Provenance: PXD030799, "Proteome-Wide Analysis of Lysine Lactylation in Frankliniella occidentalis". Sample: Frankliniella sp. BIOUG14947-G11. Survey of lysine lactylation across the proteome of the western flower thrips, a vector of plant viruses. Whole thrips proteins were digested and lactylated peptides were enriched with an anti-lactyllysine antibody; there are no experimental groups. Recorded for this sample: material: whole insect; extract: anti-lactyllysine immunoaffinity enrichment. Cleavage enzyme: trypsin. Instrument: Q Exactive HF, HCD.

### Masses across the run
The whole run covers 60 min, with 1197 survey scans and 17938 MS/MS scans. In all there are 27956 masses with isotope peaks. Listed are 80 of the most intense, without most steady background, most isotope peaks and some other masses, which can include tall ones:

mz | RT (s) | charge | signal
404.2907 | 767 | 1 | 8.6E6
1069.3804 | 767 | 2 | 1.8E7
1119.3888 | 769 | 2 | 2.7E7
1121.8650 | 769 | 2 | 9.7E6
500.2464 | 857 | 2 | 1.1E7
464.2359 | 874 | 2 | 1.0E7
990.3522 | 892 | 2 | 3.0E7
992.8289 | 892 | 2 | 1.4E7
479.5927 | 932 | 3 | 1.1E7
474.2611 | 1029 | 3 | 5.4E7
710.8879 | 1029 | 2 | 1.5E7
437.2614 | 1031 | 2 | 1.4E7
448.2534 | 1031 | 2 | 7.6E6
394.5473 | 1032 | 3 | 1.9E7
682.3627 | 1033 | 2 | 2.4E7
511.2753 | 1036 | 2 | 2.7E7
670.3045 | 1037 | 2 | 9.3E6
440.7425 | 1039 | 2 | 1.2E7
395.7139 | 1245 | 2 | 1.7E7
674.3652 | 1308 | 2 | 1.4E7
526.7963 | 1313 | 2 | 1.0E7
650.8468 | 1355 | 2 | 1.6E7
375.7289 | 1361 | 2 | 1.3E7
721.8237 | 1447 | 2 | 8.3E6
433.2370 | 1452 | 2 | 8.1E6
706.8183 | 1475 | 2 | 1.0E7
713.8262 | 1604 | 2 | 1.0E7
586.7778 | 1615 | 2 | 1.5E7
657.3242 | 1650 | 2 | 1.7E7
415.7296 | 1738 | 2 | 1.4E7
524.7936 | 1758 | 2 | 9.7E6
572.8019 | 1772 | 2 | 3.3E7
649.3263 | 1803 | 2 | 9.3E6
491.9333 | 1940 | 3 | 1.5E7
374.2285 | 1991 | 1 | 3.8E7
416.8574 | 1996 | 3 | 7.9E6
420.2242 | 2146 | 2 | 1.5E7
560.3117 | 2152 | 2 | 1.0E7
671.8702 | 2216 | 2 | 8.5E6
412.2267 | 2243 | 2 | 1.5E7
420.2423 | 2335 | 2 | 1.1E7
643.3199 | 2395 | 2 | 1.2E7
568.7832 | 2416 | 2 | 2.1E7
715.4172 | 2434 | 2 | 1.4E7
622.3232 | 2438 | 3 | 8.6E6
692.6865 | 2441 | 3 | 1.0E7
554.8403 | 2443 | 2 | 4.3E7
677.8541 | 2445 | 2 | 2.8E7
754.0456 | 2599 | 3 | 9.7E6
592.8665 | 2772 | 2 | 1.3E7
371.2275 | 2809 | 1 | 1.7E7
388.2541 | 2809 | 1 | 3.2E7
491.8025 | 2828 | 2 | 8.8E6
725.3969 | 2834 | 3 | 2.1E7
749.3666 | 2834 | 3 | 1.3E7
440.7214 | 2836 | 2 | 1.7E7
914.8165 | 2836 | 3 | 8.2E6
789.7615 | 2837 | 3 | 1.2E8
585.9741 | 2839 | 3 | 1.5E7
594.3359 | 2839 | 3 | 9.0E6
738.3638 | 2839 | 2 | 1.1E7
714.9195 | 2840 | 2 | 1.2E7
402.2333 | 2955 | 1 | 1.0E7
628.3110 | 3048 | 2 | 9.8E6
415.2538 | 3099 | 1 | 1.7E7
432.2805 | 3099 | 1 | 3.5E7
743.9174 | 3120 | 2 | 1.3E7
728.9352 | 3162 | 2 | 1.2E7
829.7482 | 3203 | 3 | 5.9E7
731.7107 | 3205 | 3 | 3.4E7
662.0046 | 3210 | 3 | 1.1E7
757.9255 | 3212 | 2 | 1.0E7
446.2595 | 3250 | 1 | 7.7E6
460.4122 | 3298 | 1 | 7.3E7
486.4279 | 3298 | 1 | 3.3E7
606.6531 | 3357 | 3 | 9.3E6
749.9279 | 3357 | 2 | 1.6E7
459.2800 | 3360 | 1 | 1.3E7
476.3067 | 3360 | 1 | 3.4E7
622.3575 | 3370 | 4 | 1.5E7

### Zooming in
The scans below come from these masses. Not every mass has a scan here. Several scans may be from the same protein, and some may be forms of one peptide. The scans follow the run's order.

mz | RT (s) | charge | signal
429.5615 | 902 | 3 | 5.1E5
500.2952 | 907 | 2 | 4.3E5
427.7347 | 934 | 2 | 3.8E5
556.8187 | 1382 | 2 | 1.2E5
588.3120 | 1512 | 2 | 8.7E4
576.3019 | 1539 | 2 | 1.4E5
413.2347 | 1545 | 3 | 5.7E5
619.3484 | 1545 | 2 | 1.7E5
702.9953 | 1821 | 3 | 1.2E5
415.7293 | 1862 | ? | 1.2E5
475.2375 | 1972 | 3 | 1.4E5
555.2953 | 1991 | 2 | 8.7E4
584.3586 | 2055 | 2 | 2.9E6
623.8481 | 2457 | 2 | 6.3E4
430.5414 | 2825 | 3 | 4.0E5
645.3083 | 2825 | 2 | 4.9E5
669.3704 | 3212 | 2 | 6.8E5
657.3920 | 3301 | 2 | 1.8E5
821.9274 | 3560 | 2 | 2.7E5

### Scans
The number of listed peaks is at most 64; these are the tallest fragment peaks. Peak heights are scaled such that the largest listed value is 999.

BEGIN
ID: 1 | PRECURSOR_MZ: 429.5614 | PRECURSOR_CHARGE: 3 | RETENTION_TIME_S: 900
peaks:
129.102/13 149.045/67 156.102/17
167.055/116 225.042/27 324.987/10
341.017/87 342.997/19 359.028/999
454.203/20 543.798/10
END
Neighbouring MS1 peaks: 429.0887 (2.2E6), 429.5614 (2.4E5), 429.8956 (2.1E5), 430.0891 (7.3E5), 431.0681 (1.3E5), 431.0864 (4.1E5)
Annotated peaks:
| m/z | ion |
|---|---|
| 543.80 | y9++ |
| 129.10 | y1-H2O |
| 454.20 | b4-H2O |
Sequence: EADRPGSK(lac)LNK
Confidence: 35%
Close rivals: another sequence or form, probability 65%
Source protein: 60S ribosomal protein L3 isoform X1 (LOC113206576, A0A6J1SBT4, Frankliniella occidentalis), if the peptide is right

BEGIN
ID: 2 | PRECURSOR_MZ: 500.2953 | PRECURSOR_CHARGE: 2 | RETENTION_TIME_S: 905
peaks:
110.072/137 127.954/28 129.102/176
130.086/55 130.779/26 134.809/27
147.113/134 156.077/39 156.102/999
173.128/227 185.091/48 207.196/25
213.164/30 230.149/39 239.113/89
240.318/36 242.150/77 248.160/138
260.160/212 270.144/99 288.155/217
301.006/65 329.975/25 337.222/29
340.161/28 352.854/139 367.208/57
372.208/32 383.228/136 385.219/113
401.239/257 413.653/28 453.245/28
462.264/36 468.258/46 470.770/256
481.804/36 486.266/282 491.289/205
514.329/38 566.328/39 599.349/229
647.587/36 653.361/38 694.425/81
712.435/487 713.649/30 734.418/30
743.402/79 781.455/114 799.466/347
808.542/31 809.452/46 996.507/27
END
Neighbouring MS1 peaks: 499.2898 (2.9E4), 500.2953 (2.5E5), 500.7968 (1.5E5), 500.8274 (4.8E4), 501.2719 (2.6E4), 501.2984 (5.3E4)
Annotated peaks:
| m/z | ion |
|---|---|
| 147.11 | y1 |
| 248.16 | y2 |
| 385.22 | y3 |
| 486.27 | y4 |
| 599.35 | y5 |
| 712.44 | y6 |
| 799.47 | y7 |
| 288.16 | b2 |
| 401.24 | b3 |
| 129.10 | y1-H2O |
| 130.09 | y1-NH3 |
| 230.15 | y2-H2O |
| 367.21 | y3-H2O |
| 468.26 | y4-H2O |
| 694.43 | y6-H2O |
| 781.46 | y7-H2O |
| 270.14 | b2-H2O |
| 383.23 | b3-H2O |
| 734.42 | b6-H2O |
| 173.13 | a1 |
| 260.16 | a2 |
| 491.29 | precursor-H2O++ |
| 239.11 | internal TH |
| 340.16 | internal THT |
| 453.25 | internal ITHT |
| 110.07 | immonium H |
Sequence: K(lac)SLITHTK
Confidence: 90%
Source protein: 60S ribosomal protein L3 isoform X1 (LOC113206576, A0A6J1SBT4, Frankliniella occidentalis)

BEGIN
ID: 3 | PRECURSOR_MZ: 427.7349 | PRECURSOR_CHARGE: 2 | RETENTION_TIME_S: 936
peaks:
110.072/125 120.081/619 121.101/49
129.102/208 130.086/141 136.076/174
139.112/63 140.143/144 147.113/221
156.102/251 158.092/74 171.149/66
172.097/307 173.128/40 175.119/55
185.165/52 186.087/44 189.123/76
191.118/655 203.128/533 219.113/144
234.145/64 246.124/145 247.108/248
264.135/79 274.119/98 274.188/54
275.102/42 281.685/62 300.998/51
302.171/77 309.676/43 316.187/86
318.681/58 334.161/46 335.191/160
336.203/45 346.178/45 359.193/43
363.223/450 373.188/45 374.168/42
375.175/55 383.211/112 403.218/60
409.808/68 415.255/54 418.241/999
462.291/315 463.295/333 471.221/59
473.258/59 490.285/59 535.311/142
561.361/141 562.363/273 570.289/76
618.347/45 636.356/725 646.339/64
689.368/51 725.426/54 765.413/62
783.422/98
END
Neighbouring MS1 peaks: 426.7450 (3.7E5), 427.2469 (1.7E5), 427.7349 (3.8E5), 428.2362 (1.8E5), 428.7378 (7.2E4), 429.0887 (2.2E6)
Annotated peaks:
| m/z | ion |
|---|---|
| 147.11 | y1 |
| 234.15 | y2 |
| 335.19 | y3 |
| 535.31 | y4 |
| 636.36 | y5 |
| 318.68 | y5++ |
| 783.42 | y6 |
| 219.11 | b2 |
| 129.10 | y1-H2O |
| 130.09 | y1-NH3 |
| 618.35 | y5-H2O |
| 309.68 | y5-H2O++ |
| 765.41 | y6-H2O |
| 383.21 | y6-H2O++ |
| 191.12 | a2 |
| 403.22 | internal TK(lac)T |
| 120.08 | immonium F |
Sequence: AFTK(lac)TSK
Confidence: 90%
Source protein: 60S ribosomal protein L3 isoform X1 (LOC113206576, A0A6J1SBT4, Frankliniella occidentalis)

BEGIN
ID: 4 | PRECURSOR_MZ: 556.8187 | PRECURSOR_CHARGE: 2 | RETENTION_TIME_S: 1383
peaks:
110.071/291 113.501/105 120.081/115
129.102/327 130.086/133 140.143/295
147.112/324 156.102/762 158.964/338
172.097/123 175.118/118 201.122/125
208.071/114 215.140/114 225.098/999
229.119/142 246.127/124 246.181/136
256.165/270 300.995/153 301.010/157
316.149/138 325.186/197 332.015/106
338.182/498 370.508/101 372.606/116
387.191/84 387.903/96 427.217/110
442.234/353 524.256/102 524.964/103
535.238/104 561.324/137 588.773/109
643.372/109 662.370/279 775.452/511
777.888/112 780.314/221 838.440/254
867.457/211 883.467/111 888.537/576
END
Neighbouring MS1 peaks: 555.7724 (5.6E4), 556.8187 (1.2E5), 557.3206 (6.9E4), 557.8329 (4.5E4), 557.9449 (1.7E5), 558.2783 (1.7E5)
Annotated peaks:
| m/z | ion |
|---|---|
| 147.11 | y1 |
| 246.18 | y2 |
| 561.32 | y4 |
| 662.37 | y5 |
| 775.45 | y6 |
| 888.54 | y7 |
| 225.10 | b2 |
| 338.18 | b3 |
| 867.46 | b7 |
| 129.10 | y1-H2O |
| 130.09 | y1-NH3 |
| 215.14 | internal LT |
| 316.15 | internal K(lac)D |
| 110.07 | immonium H |
Sequence: SHLLTK(lac)DVK
Confidence: 90%
Source protein: Calcium-binding mitochondrial carrier protein Aralar1 isoform X1 (LOC113205324, A0A9C6TWU1, Frankliniella occidentalis)

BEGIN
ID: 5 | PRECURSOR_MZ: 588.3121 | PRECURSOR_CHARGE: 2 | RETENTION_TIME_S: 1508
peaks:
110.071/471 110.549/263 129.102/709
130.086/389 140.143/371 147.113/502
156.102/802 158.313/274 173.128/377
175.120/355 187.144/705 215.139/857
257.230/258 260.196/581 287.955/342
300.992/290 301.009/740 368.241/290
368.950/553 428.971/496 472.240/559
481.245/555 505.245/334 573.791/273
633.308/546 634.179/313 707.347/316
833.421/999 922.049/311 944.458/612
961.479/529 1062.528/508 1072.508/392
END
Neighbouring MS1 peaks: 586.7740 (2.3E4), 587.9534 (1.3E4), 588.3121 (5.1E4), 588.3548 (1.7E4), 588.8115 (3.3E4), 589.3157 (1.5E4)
Annotated peaks:
| m/z | ion |
|---|---|
| 147.11 | y1 |
| 260.20 | y2 |
| 633.31 | y5 |
| 833.42 | y6 |
| 961.48 | y7 |
| 481.25 | y7++ |
| 1062.53 | y8 |
| 215.14 | b2 |
| 129.10 | y1-H2O |
| 130.09 | y1-NH3 |
| 944.46 | y7-NH3 |
| 472.24 | y7-H2O++ |
| 187.14 | a2 |
Sequence: LTQK(lac)EDELK
Confidence: 90%
Source protein: Myosin heavy chain, non-muscle (LOC113218129, A0A9C6XSY8, Frankliniella occidentalis)

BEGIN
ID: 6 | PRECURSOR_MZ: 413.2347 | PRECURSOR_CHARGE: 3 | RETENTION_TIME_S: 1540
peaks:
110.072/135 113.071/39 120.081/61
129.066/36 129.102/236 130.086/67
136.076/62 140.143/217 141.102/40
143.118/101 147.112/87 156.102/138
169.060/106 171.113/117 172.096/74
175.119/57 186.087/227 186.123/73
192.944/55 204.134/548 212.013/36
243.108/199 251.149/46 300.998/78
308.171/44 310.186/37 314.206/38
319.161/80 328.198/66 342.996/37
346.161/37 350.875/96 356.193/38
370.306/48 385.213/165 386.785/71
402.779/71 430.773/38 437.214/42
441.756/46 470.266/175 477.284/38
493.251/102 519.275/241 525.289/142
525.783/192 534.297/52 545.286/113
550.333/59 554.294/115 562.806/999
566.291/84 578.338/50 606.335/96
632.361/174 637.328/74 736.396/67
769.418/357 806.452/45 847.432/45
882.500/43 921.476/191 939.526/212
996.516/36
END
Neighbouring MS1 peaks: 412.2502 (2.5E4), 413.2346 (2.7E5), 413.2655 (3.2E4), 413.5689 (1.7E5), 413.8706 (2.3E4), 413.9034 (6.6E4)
Annotated peaks:
| m/z | ion |
|---|---|
| 147.11 | y1 |
| 204.13 | y2 |
| 319.16 | y3 |
| 519.28 | y4 |
| 632.36 | y5 |
| 769.42 | y6 |
| 385.21 | y6++ |
| 882.50 | y7 |
| 441.76 | y7++ |
| 939.53 | y8 |
| 470.27 | y8++ |
| 534.30 | y9++ |
| 562.81 | y10++ |
| 171.11 | b2 |
| 356.19 | b4 |
| 606.34 | b6 |
| 129.10 | y1-H2O |
| 130.09 | y1-NH3 |
| 186.12 | y2-H2O |
| 308.17 | y5-NH3++ |
| 525.29 | y9-H2O++ |
| 525.78 | y9-NH3++ |
| 554.29 | y10-NH3++ |
| 143.12 | a2 |
| 328.20 | a4 |
| 578.34 | a6 |
| 186.09 | internal GQ |
| 243.11 | internal GQG |
| 251.15 | internal IH |
| 314.21 | internal IK(lac) |
| 566.29 | internal HIK(lac)D |
| 110.07 | immonium H |
Sequence: IGQGIHIK(lac)DGK
Confidence: 90%
Source protein: 60S ribosomal protein L3 isoform X1 (LOC113206576, A0A6J1SBT4, Frankliniella occidentalis)

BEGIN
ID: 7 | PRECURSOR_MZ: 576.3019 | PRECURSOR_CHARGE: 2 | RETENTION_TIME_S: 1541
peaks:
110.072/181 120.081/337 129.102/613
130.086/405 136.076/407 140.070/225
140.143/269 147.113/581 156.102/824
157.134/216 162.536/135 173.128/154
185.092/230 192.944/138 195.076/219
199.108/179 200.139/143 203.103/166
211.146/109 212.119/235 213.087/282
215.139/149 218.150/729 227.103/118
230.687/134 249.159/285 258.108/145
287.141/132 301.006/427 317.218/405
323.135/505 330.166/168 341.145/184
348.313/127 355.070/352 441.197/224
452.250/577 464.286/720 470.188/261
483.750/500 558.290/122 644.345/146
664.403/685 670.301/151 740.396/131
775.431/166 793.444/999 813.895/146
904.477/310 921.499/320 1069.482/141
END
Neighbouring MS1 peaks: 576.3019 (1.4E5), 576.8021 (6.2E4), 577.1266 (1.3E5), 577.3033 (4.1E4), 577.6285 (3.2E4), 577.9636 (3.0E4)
Annotated peaks:
| m/z | ion |
|---|---|
| 147.11 | y1 |
| 218.15 | y2 |
| 317.22 | y3 |
| 464.29 | y4 |
| 664.40 | y5 |
| 793.44 | y6 |
| 921.50 | y7 |
| 129.10 | y1-H2O |
| 130.09 | y1-NH3 |
| 200.14 | y2-H2O |
| 775.43 | y6-H2O |
| 904.48 | y7-NH3 |
| 452.25 | y7-H2O++ |
| 213.09 | b2-H2O |
| 341.15 | b3-H2O |
| 470.19 | b4-H2O |
| 670.30 | b5-H2O |
| 203.10 | a2 |
| 258.11 | internal QE |
| 330.17 | internal EK(lac) |
| 120.08 | immonium F |
Sequence: ETQEK(lac)FVAK
Confidence: 90%
Source protein: Aldehyde dehydrogenase family 3 member B1 isoform X2 (LOC113213548, A0A6J1T9U0, Frankliniella occidentalis)

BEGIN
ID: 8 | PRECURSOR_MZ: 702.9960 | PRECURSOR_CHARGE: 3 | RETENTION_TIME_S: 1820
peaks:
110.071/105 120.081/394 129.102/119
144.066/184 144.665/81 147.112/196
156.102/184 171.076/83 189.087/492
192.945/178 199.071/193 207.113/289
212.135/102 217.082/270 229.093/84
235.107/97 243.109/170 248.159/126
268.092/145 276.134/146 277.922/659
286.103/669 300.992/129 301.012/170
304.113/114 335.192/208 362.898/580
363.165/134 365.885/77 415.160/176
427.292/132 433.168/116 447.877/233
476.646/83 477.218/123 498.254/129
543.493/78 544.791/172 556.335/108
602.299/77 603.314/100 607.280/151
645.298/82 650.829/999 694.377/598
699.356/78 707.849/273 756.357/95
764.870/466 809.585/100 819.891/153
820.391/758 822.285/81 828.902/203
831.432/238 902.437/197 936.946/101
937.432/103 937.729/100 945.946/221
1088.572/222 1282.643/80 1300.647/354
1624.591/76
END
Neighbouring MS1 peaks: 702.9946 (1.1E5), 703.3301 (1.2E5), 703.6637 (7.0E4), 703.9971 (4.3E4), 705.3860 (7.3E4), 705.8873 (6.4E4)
Annotated peaks:
| m/z | ion |
|---|---|
| 147.11 | y1 |
| 248.16 | y2 |
| 335.19 | y3 |
| 498.25 | y4 |
| 694.38 | y6 |
| 831.43 | y7 |
| 1088.57 | y9 |
| 544.79 | y9++ |
| 602.30 | y10++ |
| 1300.65 | y11 |
| 650.83 | y11++ |
| 707.85 | y12++ |
| 764.87 | y13++ |
| 828.90 | y14++ |
| 902.44 | y15++ |
| 945.95 | y16++ |
| 217.08 | b2 |
| 304.11 | b3 |
| 129.10 | y1-H2O |
| 1282.64 | y11-H2O |
| 756.36 | y13-NH3++ |
| 819.89 | y14-H2O++ |
| 820.39 | y14-NH3++ |
| 936.95 | y16-H2O++ |
| 937.43 | y16-NH3++ |
| 199.07 | b2-H2O |
| 286.10 | b3-H2O |
| 433.17 | b4-H2O |
| 189.09 | a2 |
| 207.11 | internal SF-CO |
| 229.09 | internal NN |
| 235.11 | internal SF |
| 243.11 | internal QN |
| 276.13 | internal FQ |
| 363.17 | internal SFQ |
| 607.28 | internal PDGK(lac)H |
| 110.07 | immonium H |
| 120.08 | immonium F |
Sequence: DTSFQNNPDGK(lac)HPVYSTK
Confidence: 90%
Source protein: Inositol oxygenase (LOC113209543, A0A6J1SQ11, Frankliniella occidentalis)

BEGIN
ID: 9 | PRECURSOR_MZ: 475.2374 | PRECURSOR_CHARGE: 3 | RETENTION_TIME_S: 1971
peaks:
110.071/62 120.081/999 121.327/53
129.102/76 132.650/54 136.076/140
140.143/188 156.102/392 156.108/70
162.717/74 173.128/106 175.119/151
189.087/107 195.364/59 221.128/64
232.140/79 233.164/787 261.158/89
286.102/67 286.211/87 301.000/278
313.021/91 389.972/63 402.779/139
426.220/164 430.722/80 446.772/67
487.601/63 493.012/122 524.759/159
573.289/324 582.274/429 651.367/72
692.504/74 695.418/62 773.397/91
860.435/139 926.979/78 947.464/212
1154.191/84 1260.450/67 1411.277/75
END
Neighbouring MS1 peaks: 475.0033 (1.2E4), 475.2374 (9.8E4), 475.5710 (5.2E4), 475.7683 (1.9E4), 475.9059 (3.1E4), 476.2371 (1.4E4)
Annotated peaks:
| m/z | ion |
|---|---|
| 175.12 | y1 |
| 232.14 | y2 |
| 426.22 | y4 |
| 573.29 | y5 |
| 773.40 | y6 |
| 860.44 | y7 |
| 430.72 | y7++ |
| 947.46 | y8 |
| 524.76 | y9++ |
| 582.27 | y10++ |
| 261.16 | b2 |
| 233.16 | a2 |
| 189.09 | internal TS |
| 110.07 | immonium H |
| 120.08 | immonium F |
Sequence: FIDTSSK(lac)FGHGR
Confidence: 90%
Source protein: 60S ribosomal protein L3 isoform X1 (LOC113206576, A0A6J1SBT4, Frankliniella occidentalis)

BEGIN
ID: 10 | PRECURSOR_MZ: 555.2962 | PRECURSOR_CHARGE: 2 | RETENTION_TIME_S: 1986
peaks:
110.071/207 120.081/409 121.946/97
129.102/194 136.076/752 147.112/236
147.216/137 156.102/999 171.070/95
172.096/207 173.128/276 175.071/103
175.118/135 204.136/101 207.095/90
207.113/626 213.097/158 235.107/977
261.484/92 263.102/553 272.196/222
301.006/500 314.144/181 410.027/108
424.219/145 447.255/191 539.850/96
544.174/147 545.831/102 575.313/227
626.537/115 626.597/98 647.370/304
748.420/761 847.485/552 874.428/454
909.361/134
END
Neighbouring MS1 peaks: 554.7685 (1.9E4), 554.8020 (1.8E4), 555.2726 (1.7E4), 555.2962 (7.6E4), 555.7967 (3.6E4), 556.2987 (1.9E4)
Annotated peaks:
| m/z | ion |
|---|---|
| 147.11 | y1 |
| 447.26 | y4 |
| 647.37 | y5 |
| 748.42 | y6 |
| 847.49 | y7 |
| 263.10 | b2 |
| 129.10 | y1-H2O |
| 235.11 | a2 |
| 120.08 | immonium F |
Sequence: DFVTK(lac)AQTK
Confidence: 90%
Source protein: Myosin heavy chain, non-muscle (LOC113218129, A0A9C6XSY8, Frankliniella occidentalis)

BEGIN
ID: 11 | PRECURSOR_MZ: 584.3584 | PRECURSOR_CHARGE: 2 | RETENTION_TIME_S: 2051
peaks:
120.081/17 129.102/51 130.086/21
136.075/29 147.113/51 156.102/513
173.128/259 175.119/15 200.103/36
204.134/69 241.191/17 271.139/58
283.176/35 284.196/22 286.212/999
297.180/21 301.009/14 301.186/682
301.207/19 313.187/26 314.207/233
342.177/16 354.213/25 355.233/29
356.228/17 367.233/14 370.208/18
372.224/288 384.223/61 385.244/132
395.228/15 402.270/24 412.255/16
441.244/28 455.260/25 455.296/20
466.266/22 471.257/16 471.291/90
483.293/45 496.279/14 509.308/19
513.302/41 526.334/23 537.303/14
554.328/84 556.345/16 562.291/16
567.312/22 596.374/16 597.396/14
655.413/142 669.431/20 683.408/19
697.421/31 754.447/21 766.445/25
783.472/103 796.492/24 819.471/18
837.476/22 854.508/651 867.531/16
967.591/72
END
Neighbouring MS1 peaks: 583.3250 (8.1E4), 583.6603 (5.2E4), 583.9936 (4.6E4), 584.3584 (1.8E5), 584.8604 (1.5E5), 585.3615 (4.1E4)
Annotated peaks:
| m/z | ion |
|---|---|
| 147.11 | y1 |
| 204.13 | y2 |
| 301.19 | y3 |
| 372.22 | y4 |
| 471.29 | y5 |
| 655.41 | y7 |
| 783.47 | y8 |
| 854.51 | y9 |
| 967.59 | y10 |
| 314.21 | b2 |
| 385.24 | b3 |
| 513.30 | b4 |
| 697.42 | b6 |
| 796.49 | b7 |
| 867.53 | b8 |
| 129.10 | y1-H2O |
| 130.09 | y1-NH3 |
| 283.18 | y3-H2O |
| 354.21 | y4-H2O |
| 766.45 | y8-NH3 |
| 837.48 | y9-NH3 |
| 297.18 | b2-NH3 |
| 367.23 | b3-H2O |
| 496.28 | b4-NH3 |
| 567.31 | b5-NH3 |
| 173.13 | a1 |
| 286.21 | a2 |
| 669.43 | a6 |
| 200.10 | internal AQ |
| 271.14 | internal AQA |
| 284.20 | internal AIV |
| 313.19 | internal IAQ |
| 355.23 | internal AIVA |
| 384.22 | internal IAQA |
| 412.26 | internal QAIV |
Sequence: K(lac)IAQAIVAPGK
Confidence: 90%
Source protein: Fructose-bisphosphate aldolase (LOC113208513, A0A6J1SS56, Frankliniella occidentalis)

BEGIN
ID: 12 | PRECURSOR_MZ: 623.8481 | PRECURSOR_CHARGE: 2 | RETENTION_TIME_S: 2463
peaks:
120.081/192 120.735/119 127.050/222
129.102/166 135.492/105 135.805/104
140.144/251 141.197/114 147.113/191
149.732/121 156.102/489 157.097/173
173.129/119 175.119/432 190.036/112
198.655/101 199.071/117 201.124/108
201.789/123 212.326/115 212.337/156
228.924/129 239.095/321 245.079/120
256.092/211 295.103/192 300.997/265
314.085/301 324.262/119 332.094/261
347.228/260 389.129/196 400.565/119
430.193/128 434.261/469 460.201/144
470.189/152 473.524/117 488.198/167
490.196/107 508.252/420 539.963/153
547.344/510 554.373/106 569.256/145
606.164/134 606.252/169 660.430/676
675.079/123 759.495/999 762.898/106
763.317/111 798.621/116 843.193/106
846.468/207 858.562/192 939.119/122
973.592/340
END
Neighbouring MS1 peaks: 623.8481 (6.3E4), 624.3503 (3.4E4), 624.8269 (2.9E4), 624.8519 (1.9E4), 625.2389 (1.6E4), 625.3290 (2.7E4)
Annotated peaks:
| m/z | ion |
|---|---|
| 147.11 | y1 |
| 347.23 | y2 |
| 434.26 | y3 |
| 547.34 | y4 |
| 660.43 | y5 |
| 759.50 | y6 |
| 858.56 | y7 |
| 973.59 | y8 |
| 389.13 | b4 |
| 488.20 | b5 |
| 129.10 | y1-H2O |
| 127.05 | b2-H2O |
| 256.09 | b3-H2O |
| 470.19 | b5-H2O |
| 569.26 | b6-H2O |
| 460.20 | a5 |
Sequence: GSEDVVILSK(lac)K
Confidence: 90%
Source protein: Dolichyl-diphosphooligosaccharide--protein glycosyltransferase subunit 2 (LOC113208708, A0A9C6X106, Frankliniella occidentalis)

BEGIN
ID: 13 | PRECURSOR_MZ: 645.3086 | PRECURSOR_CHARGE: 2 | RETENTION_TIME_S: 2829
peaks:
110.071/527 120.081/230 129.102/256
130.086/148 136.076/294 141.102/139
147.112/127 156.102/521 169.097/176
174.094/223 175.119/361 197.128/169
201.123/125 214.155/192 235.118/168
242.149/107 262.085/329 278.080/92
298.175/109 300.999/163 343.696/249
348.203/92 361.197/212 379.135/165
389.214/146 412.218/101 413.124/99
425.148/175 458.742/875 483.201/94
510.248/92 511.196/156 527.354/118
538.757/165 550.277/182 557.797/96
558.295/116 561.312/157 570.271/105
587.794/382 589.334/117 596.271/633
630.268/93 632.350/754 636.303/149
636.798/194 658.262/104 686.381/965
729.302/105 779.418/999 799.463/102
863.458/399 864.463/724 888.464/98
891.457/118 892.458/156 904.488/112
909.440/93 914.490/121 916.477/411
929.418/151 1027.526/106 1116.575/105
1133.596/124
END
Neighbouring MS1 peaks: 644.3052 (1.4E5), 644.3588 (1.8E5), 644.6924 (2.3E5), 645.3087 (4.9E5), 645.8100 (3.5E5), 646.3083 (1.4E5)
Annotated peaks:
| m/z | ion |
|---|---|
| 175.12 | y1 |
| 361.20 | y2 |
| 561.31 | y3 |
| 632.35 | y4 |
| 779.42 | y5 |
| 658.26 | b5 |
| 929.42 | b7 |
| 636.30 | precursor-H2O++ |
| 636.80 | precursor-NH3++ |
| 120.08 | immonium F |
| 136.08 | immonium Y |
Sequence: TYDMFAK(lac)WR
Confidence: 90%
Source protein: Chromatin assembly factor 1 subunit A-B-like isoform X1 (LOC113213237, A0A6J1T8K0, Frankliniella occidentalis)

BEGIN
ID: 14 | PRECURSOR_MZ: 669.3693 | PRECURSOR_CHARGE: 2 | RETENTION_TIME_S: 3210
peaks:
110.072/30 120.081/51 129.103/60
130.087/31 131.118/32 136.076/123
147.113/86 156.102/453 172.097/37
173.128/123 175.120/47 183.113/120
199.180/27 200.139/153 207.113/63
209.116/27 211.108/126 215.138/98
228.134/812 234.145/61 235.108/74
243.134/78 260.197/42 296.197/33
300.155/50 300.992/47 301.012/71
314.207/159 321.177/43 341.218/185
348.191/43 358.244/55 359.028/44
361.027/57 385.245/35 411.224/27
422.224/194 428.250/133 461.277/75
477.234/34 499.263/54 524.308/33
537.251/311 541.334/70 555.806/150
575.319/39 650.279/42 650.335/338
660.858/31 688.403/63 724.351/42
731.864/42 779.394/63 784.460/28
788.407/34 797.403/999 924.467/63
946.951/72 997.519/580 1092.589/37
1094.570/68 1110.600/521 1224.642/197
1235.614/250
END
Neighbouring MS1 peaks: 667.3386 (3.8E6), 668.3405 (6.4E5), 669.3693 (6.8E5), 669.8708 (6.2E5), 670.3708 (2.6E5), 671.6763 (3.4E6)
Annotated peaks:
| m/z | ion |
|---|---|
| 147.11 | y1 |
| 234.15 | y2 |
| 321.18 | y3 |
| 422.22 | y4 |
| 537.25 | y5 |
| 650.34 | y6 |
| 797.40 | y7 |
| 997.52 | y8 |
| 499.26 | y8++ |
| 1110.60 | y9 |
| 555.81 | y9++ |
| 1224.64 | y10 |
| 228.13 | b2 |
| 341.22 | b3 |
| 541.33 | b4 |
| 688.40 | b5 |
| 129.10 | y1-H2O |
| 130.09 | y1-NH3 |
| 779.39 | y7-H2O |
| 1092.59 | y9-H2O |
| 211.11 | b2-NH3 |
| 524.31 | b4-NH3 |
| 784.46 | b6-NH3 |
| 200.14 | a2 |
| 660.86 | precursor-NH3++ |
| 314.21 | internal LK(lac) |
| 348.19 | internal K(lac)F |
| 428.25 | internal NLK(lac) |
| 461.28 | internal LK(lac)F |
| 477.23 | internal FIDT |
| 575.32 | internal NLK(lac)F |
| 120.08 | immonium F |
Sequence: INLK(lac)FIDTSSK
Confidence: 90%
Source protein: 60S ribosomal protein L3 isoform X1 (LOC113206576, A0A6J1SBT4, Frankliniella occidentalis)

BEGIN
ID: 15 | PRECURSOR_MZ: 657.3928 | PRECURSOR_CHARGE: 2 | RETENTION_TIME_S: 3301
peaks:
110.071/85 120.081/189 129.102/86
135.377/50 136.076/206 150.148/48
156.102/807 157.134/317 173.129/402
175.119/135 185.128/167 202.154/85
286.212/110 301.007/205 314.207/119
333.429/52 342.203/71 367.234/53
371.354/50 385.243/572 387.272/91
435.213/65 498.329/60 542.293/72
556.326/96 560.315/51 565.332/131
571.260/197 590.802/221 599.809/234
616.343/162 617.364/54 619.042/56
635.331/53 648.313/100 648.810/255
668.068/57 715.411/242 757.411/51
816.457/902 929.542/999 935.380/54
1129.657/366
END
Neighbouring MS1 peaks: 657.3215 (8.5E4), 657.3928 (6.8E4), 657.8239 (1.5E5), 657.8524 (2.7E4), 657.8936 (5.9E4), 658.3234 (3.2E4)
Annotated peaks:
| m/z | ion |
|---|---|
| 175.12 | y1 |
| 387.27 | y3 |
| 616.34 | y5 |
| 715.41 | y6 |
| 816.46 | y7 |
| 929.54 | y8 |
| 1129.66 | y9 |
| 565.33 | y9++ |
| 185.13 | b2 |
| 385.24 | b3 |
| 498.33 | b4 |
| 556.33 | y9-H2O++ |
| 367.23 | b3-H2O |
| 157.13 | a2 |
| 286.21 | internal IK(lac)-CO |
| 314.21 | internal IK(lac) |
Sequence: AIK(lac)LTVNDLVR
Confidence: 90%
Source protein: Calcium-binding mitochondrial carrier protein Aralar1 isoform X1 (LOC113205324, A0A9C6TWU1, Frankliniella occidentalis)

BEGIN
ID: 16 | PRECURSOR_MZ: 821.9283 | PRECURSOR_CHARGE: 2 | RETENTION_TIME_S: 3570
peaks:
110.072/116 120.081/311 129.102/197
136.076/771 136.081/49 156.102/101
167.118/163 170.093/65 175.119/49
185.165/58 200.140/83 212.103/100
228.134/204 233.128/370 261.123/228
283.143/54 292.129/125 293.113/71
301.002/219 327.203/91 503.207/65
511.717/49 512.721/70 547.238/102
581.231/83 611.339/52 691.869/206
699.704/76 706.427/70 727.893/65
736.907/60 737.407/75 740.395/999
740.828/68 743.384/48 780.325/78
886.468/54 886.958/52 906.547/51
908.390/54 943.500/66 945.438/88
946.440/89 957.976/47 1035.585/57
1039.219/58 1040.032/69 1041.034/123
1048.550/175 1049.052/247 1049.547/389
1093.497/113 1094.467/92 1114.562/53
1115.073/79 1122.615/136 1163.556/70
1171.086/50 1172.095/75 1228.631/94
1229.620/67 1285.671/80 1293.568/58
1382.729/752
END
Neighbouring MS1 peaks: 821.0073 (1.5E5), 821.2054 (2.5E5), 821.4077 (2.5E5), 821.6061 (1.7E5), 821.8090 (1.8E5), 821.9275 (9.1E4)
Annotated peaks:
| m/z | ion |
|---|---|
| 175.12 | y1 |
| 706.43 | y6 |
| 906.55 | y7 |
| 1035.59 | y8 |
| 1122.62 | y9 |
| 1285.67 | y10 |
| 1382.73 | y11 |
| 691.87 | y11++ |
| 740.40 | y12++ |
| 261.12 | b2 |
| 233.13 | a2 |
| 120.08 | immonium F |
| 136.08 | immonium Y |
Sequence: YPPYSEK(lac)GLTFLR
Confidence: 90%
Source protein: Aldehyde dehydrogenase family 3 member B1 isoform X2 (LOC113213548, A0A6J1T9U0, Frankliniella occidentalis)

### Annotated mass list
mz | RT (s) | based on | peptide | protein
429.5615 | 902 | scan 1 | EADRPGSK(lac)LNK (only a guess) | 60S ribosomal protein L3 isoform X1 (A0A6J1SBT4), if the peptide is right
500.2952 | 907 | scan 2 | K(lac)SLITHTK | 60S ribosomal protein L3 isoform X1 (A0A6J1SBT4)
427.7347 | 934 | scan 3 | AFTK(lac)TSK | 60S ribosomal protein L3 isoform X1 (A0A6J1SBT4)
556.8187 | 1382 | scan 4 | SHLLTK(lac)DVK | Calcium-binding mitochondrial carrier protein Aralar1 isoform X1 (A0A9C6TWU1)
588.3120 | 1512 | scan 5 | LTQK(lac)EDELK | Myosin heavy chain, non-muscle (A0A9C6XSY8)
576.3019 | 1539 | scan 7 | ETQEK(lac)FVAK | Aldehyde dehydrogenase family 3 member B1 isoform X2 (A0A6J1T9U0)
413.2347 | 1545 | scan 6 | IGQGIHIK(lac)DGK | 60S ribosomal protein L3 isoform X1 (A0A6J1SBT4)
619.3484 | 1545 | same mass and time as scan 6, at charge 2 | IGQGIHIK(lac)DGK | 60S ribosomal protein L3 isoform X1 (A0A6J1SBT4)
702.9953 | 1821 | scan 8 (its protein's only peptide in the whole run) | DTSFQNNPDGK(lac)HPVYSTK | Inositol oxygenase (A0A6J1SQ11) (rests on one peptide)
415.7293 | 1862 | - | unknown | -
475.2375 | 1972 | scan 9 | FIDTSSK(lac)FGHGR | 60S ribosomal protein L3 isoform X1 (A0A6J1SBT4)
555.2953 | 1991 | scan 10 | DFVTK(lac)AQTK | Myosin heavy chain, non-muscle (A0A9C6XSY8)
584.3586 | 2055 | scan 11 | K(lac)IAQAIVAPGK | Fructose-bisphosphate aldolase (A0A6J1SS56)
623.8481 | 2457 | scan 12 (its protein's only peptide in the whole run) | GSEDVVILSK(lac)K | Dolichyl-diphosphooligosaccharide--protein glycosyltransferase subunit 2 (A0A9C6X106) (rests on one peptide)
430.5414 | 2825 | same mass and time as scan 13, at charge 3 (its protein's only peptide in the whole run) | TYDMFAK(lac)WR | Chromatin assembly factor 1 subunit A-B-like isoform X1 (A0A6J1T8K0) (rests on one peptide)
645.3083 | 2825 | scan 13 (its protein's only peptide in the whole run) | TYDMFAK(lac)WR | Chromatin assembly factor 1 subunit A-B-like isoform X1 (A0A6J1T8K0) (rests on one peptide)
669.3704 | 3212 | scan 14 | INLK(lac)FIDTSSK | 60S ribosomal protein L3 isoform X1 (A0A6J1SBT4)
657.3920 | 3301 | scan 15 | AIK(lac)LTVNDLVR | Calcium-binding mitochondrial carrier protein Aralar1 isoform X1 (A0A9C6TWU1)
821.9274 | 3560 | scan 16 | YPPYSEK(lac)GLTFLR | Aldehyde dehydrogenase family 3 member B1 isoform X2 (A0A6J1T9U0)

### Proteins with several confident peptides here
- Scans 2, 3, 6, 9 and 14: 5 peptides of 60S ribosomal protein L3 isoform X1 (LOC113206576, A0A6J1SBT4, Frankliniella occidentalis). These scans cover residues 179-185, 337-347, 399-406 and 413-428 of its 462 residues. Scan 1 may belong here too.
- Scans 4 and 15: 2 peptides of Calcium-binding mitochondrial carrier protein Aralar1 isoform X1 (LOC113205324, A0A9C6TWU1, Frankliniella occidentalis). These scans cover residues 249-257 and 475-485 of its 744 residues.
- Scans 5 and 10: 2 peptides of Myosin heavy chain, non-muscle (LOC113218129, A0A9C6XSY8, Frankliniella occidentalis). These scans cover residues 418-426 and 858-866 of its 1977 residues.
- Scans 7 and 16: 2 peptides of Aldehyde dehydrogenase family 3 member B1 isoform X2 (LOC113213548, A0A6J1T9U0, Frankliniella occidentalis). These scans cover residues 372-380 and 562-574 of its 614 residues.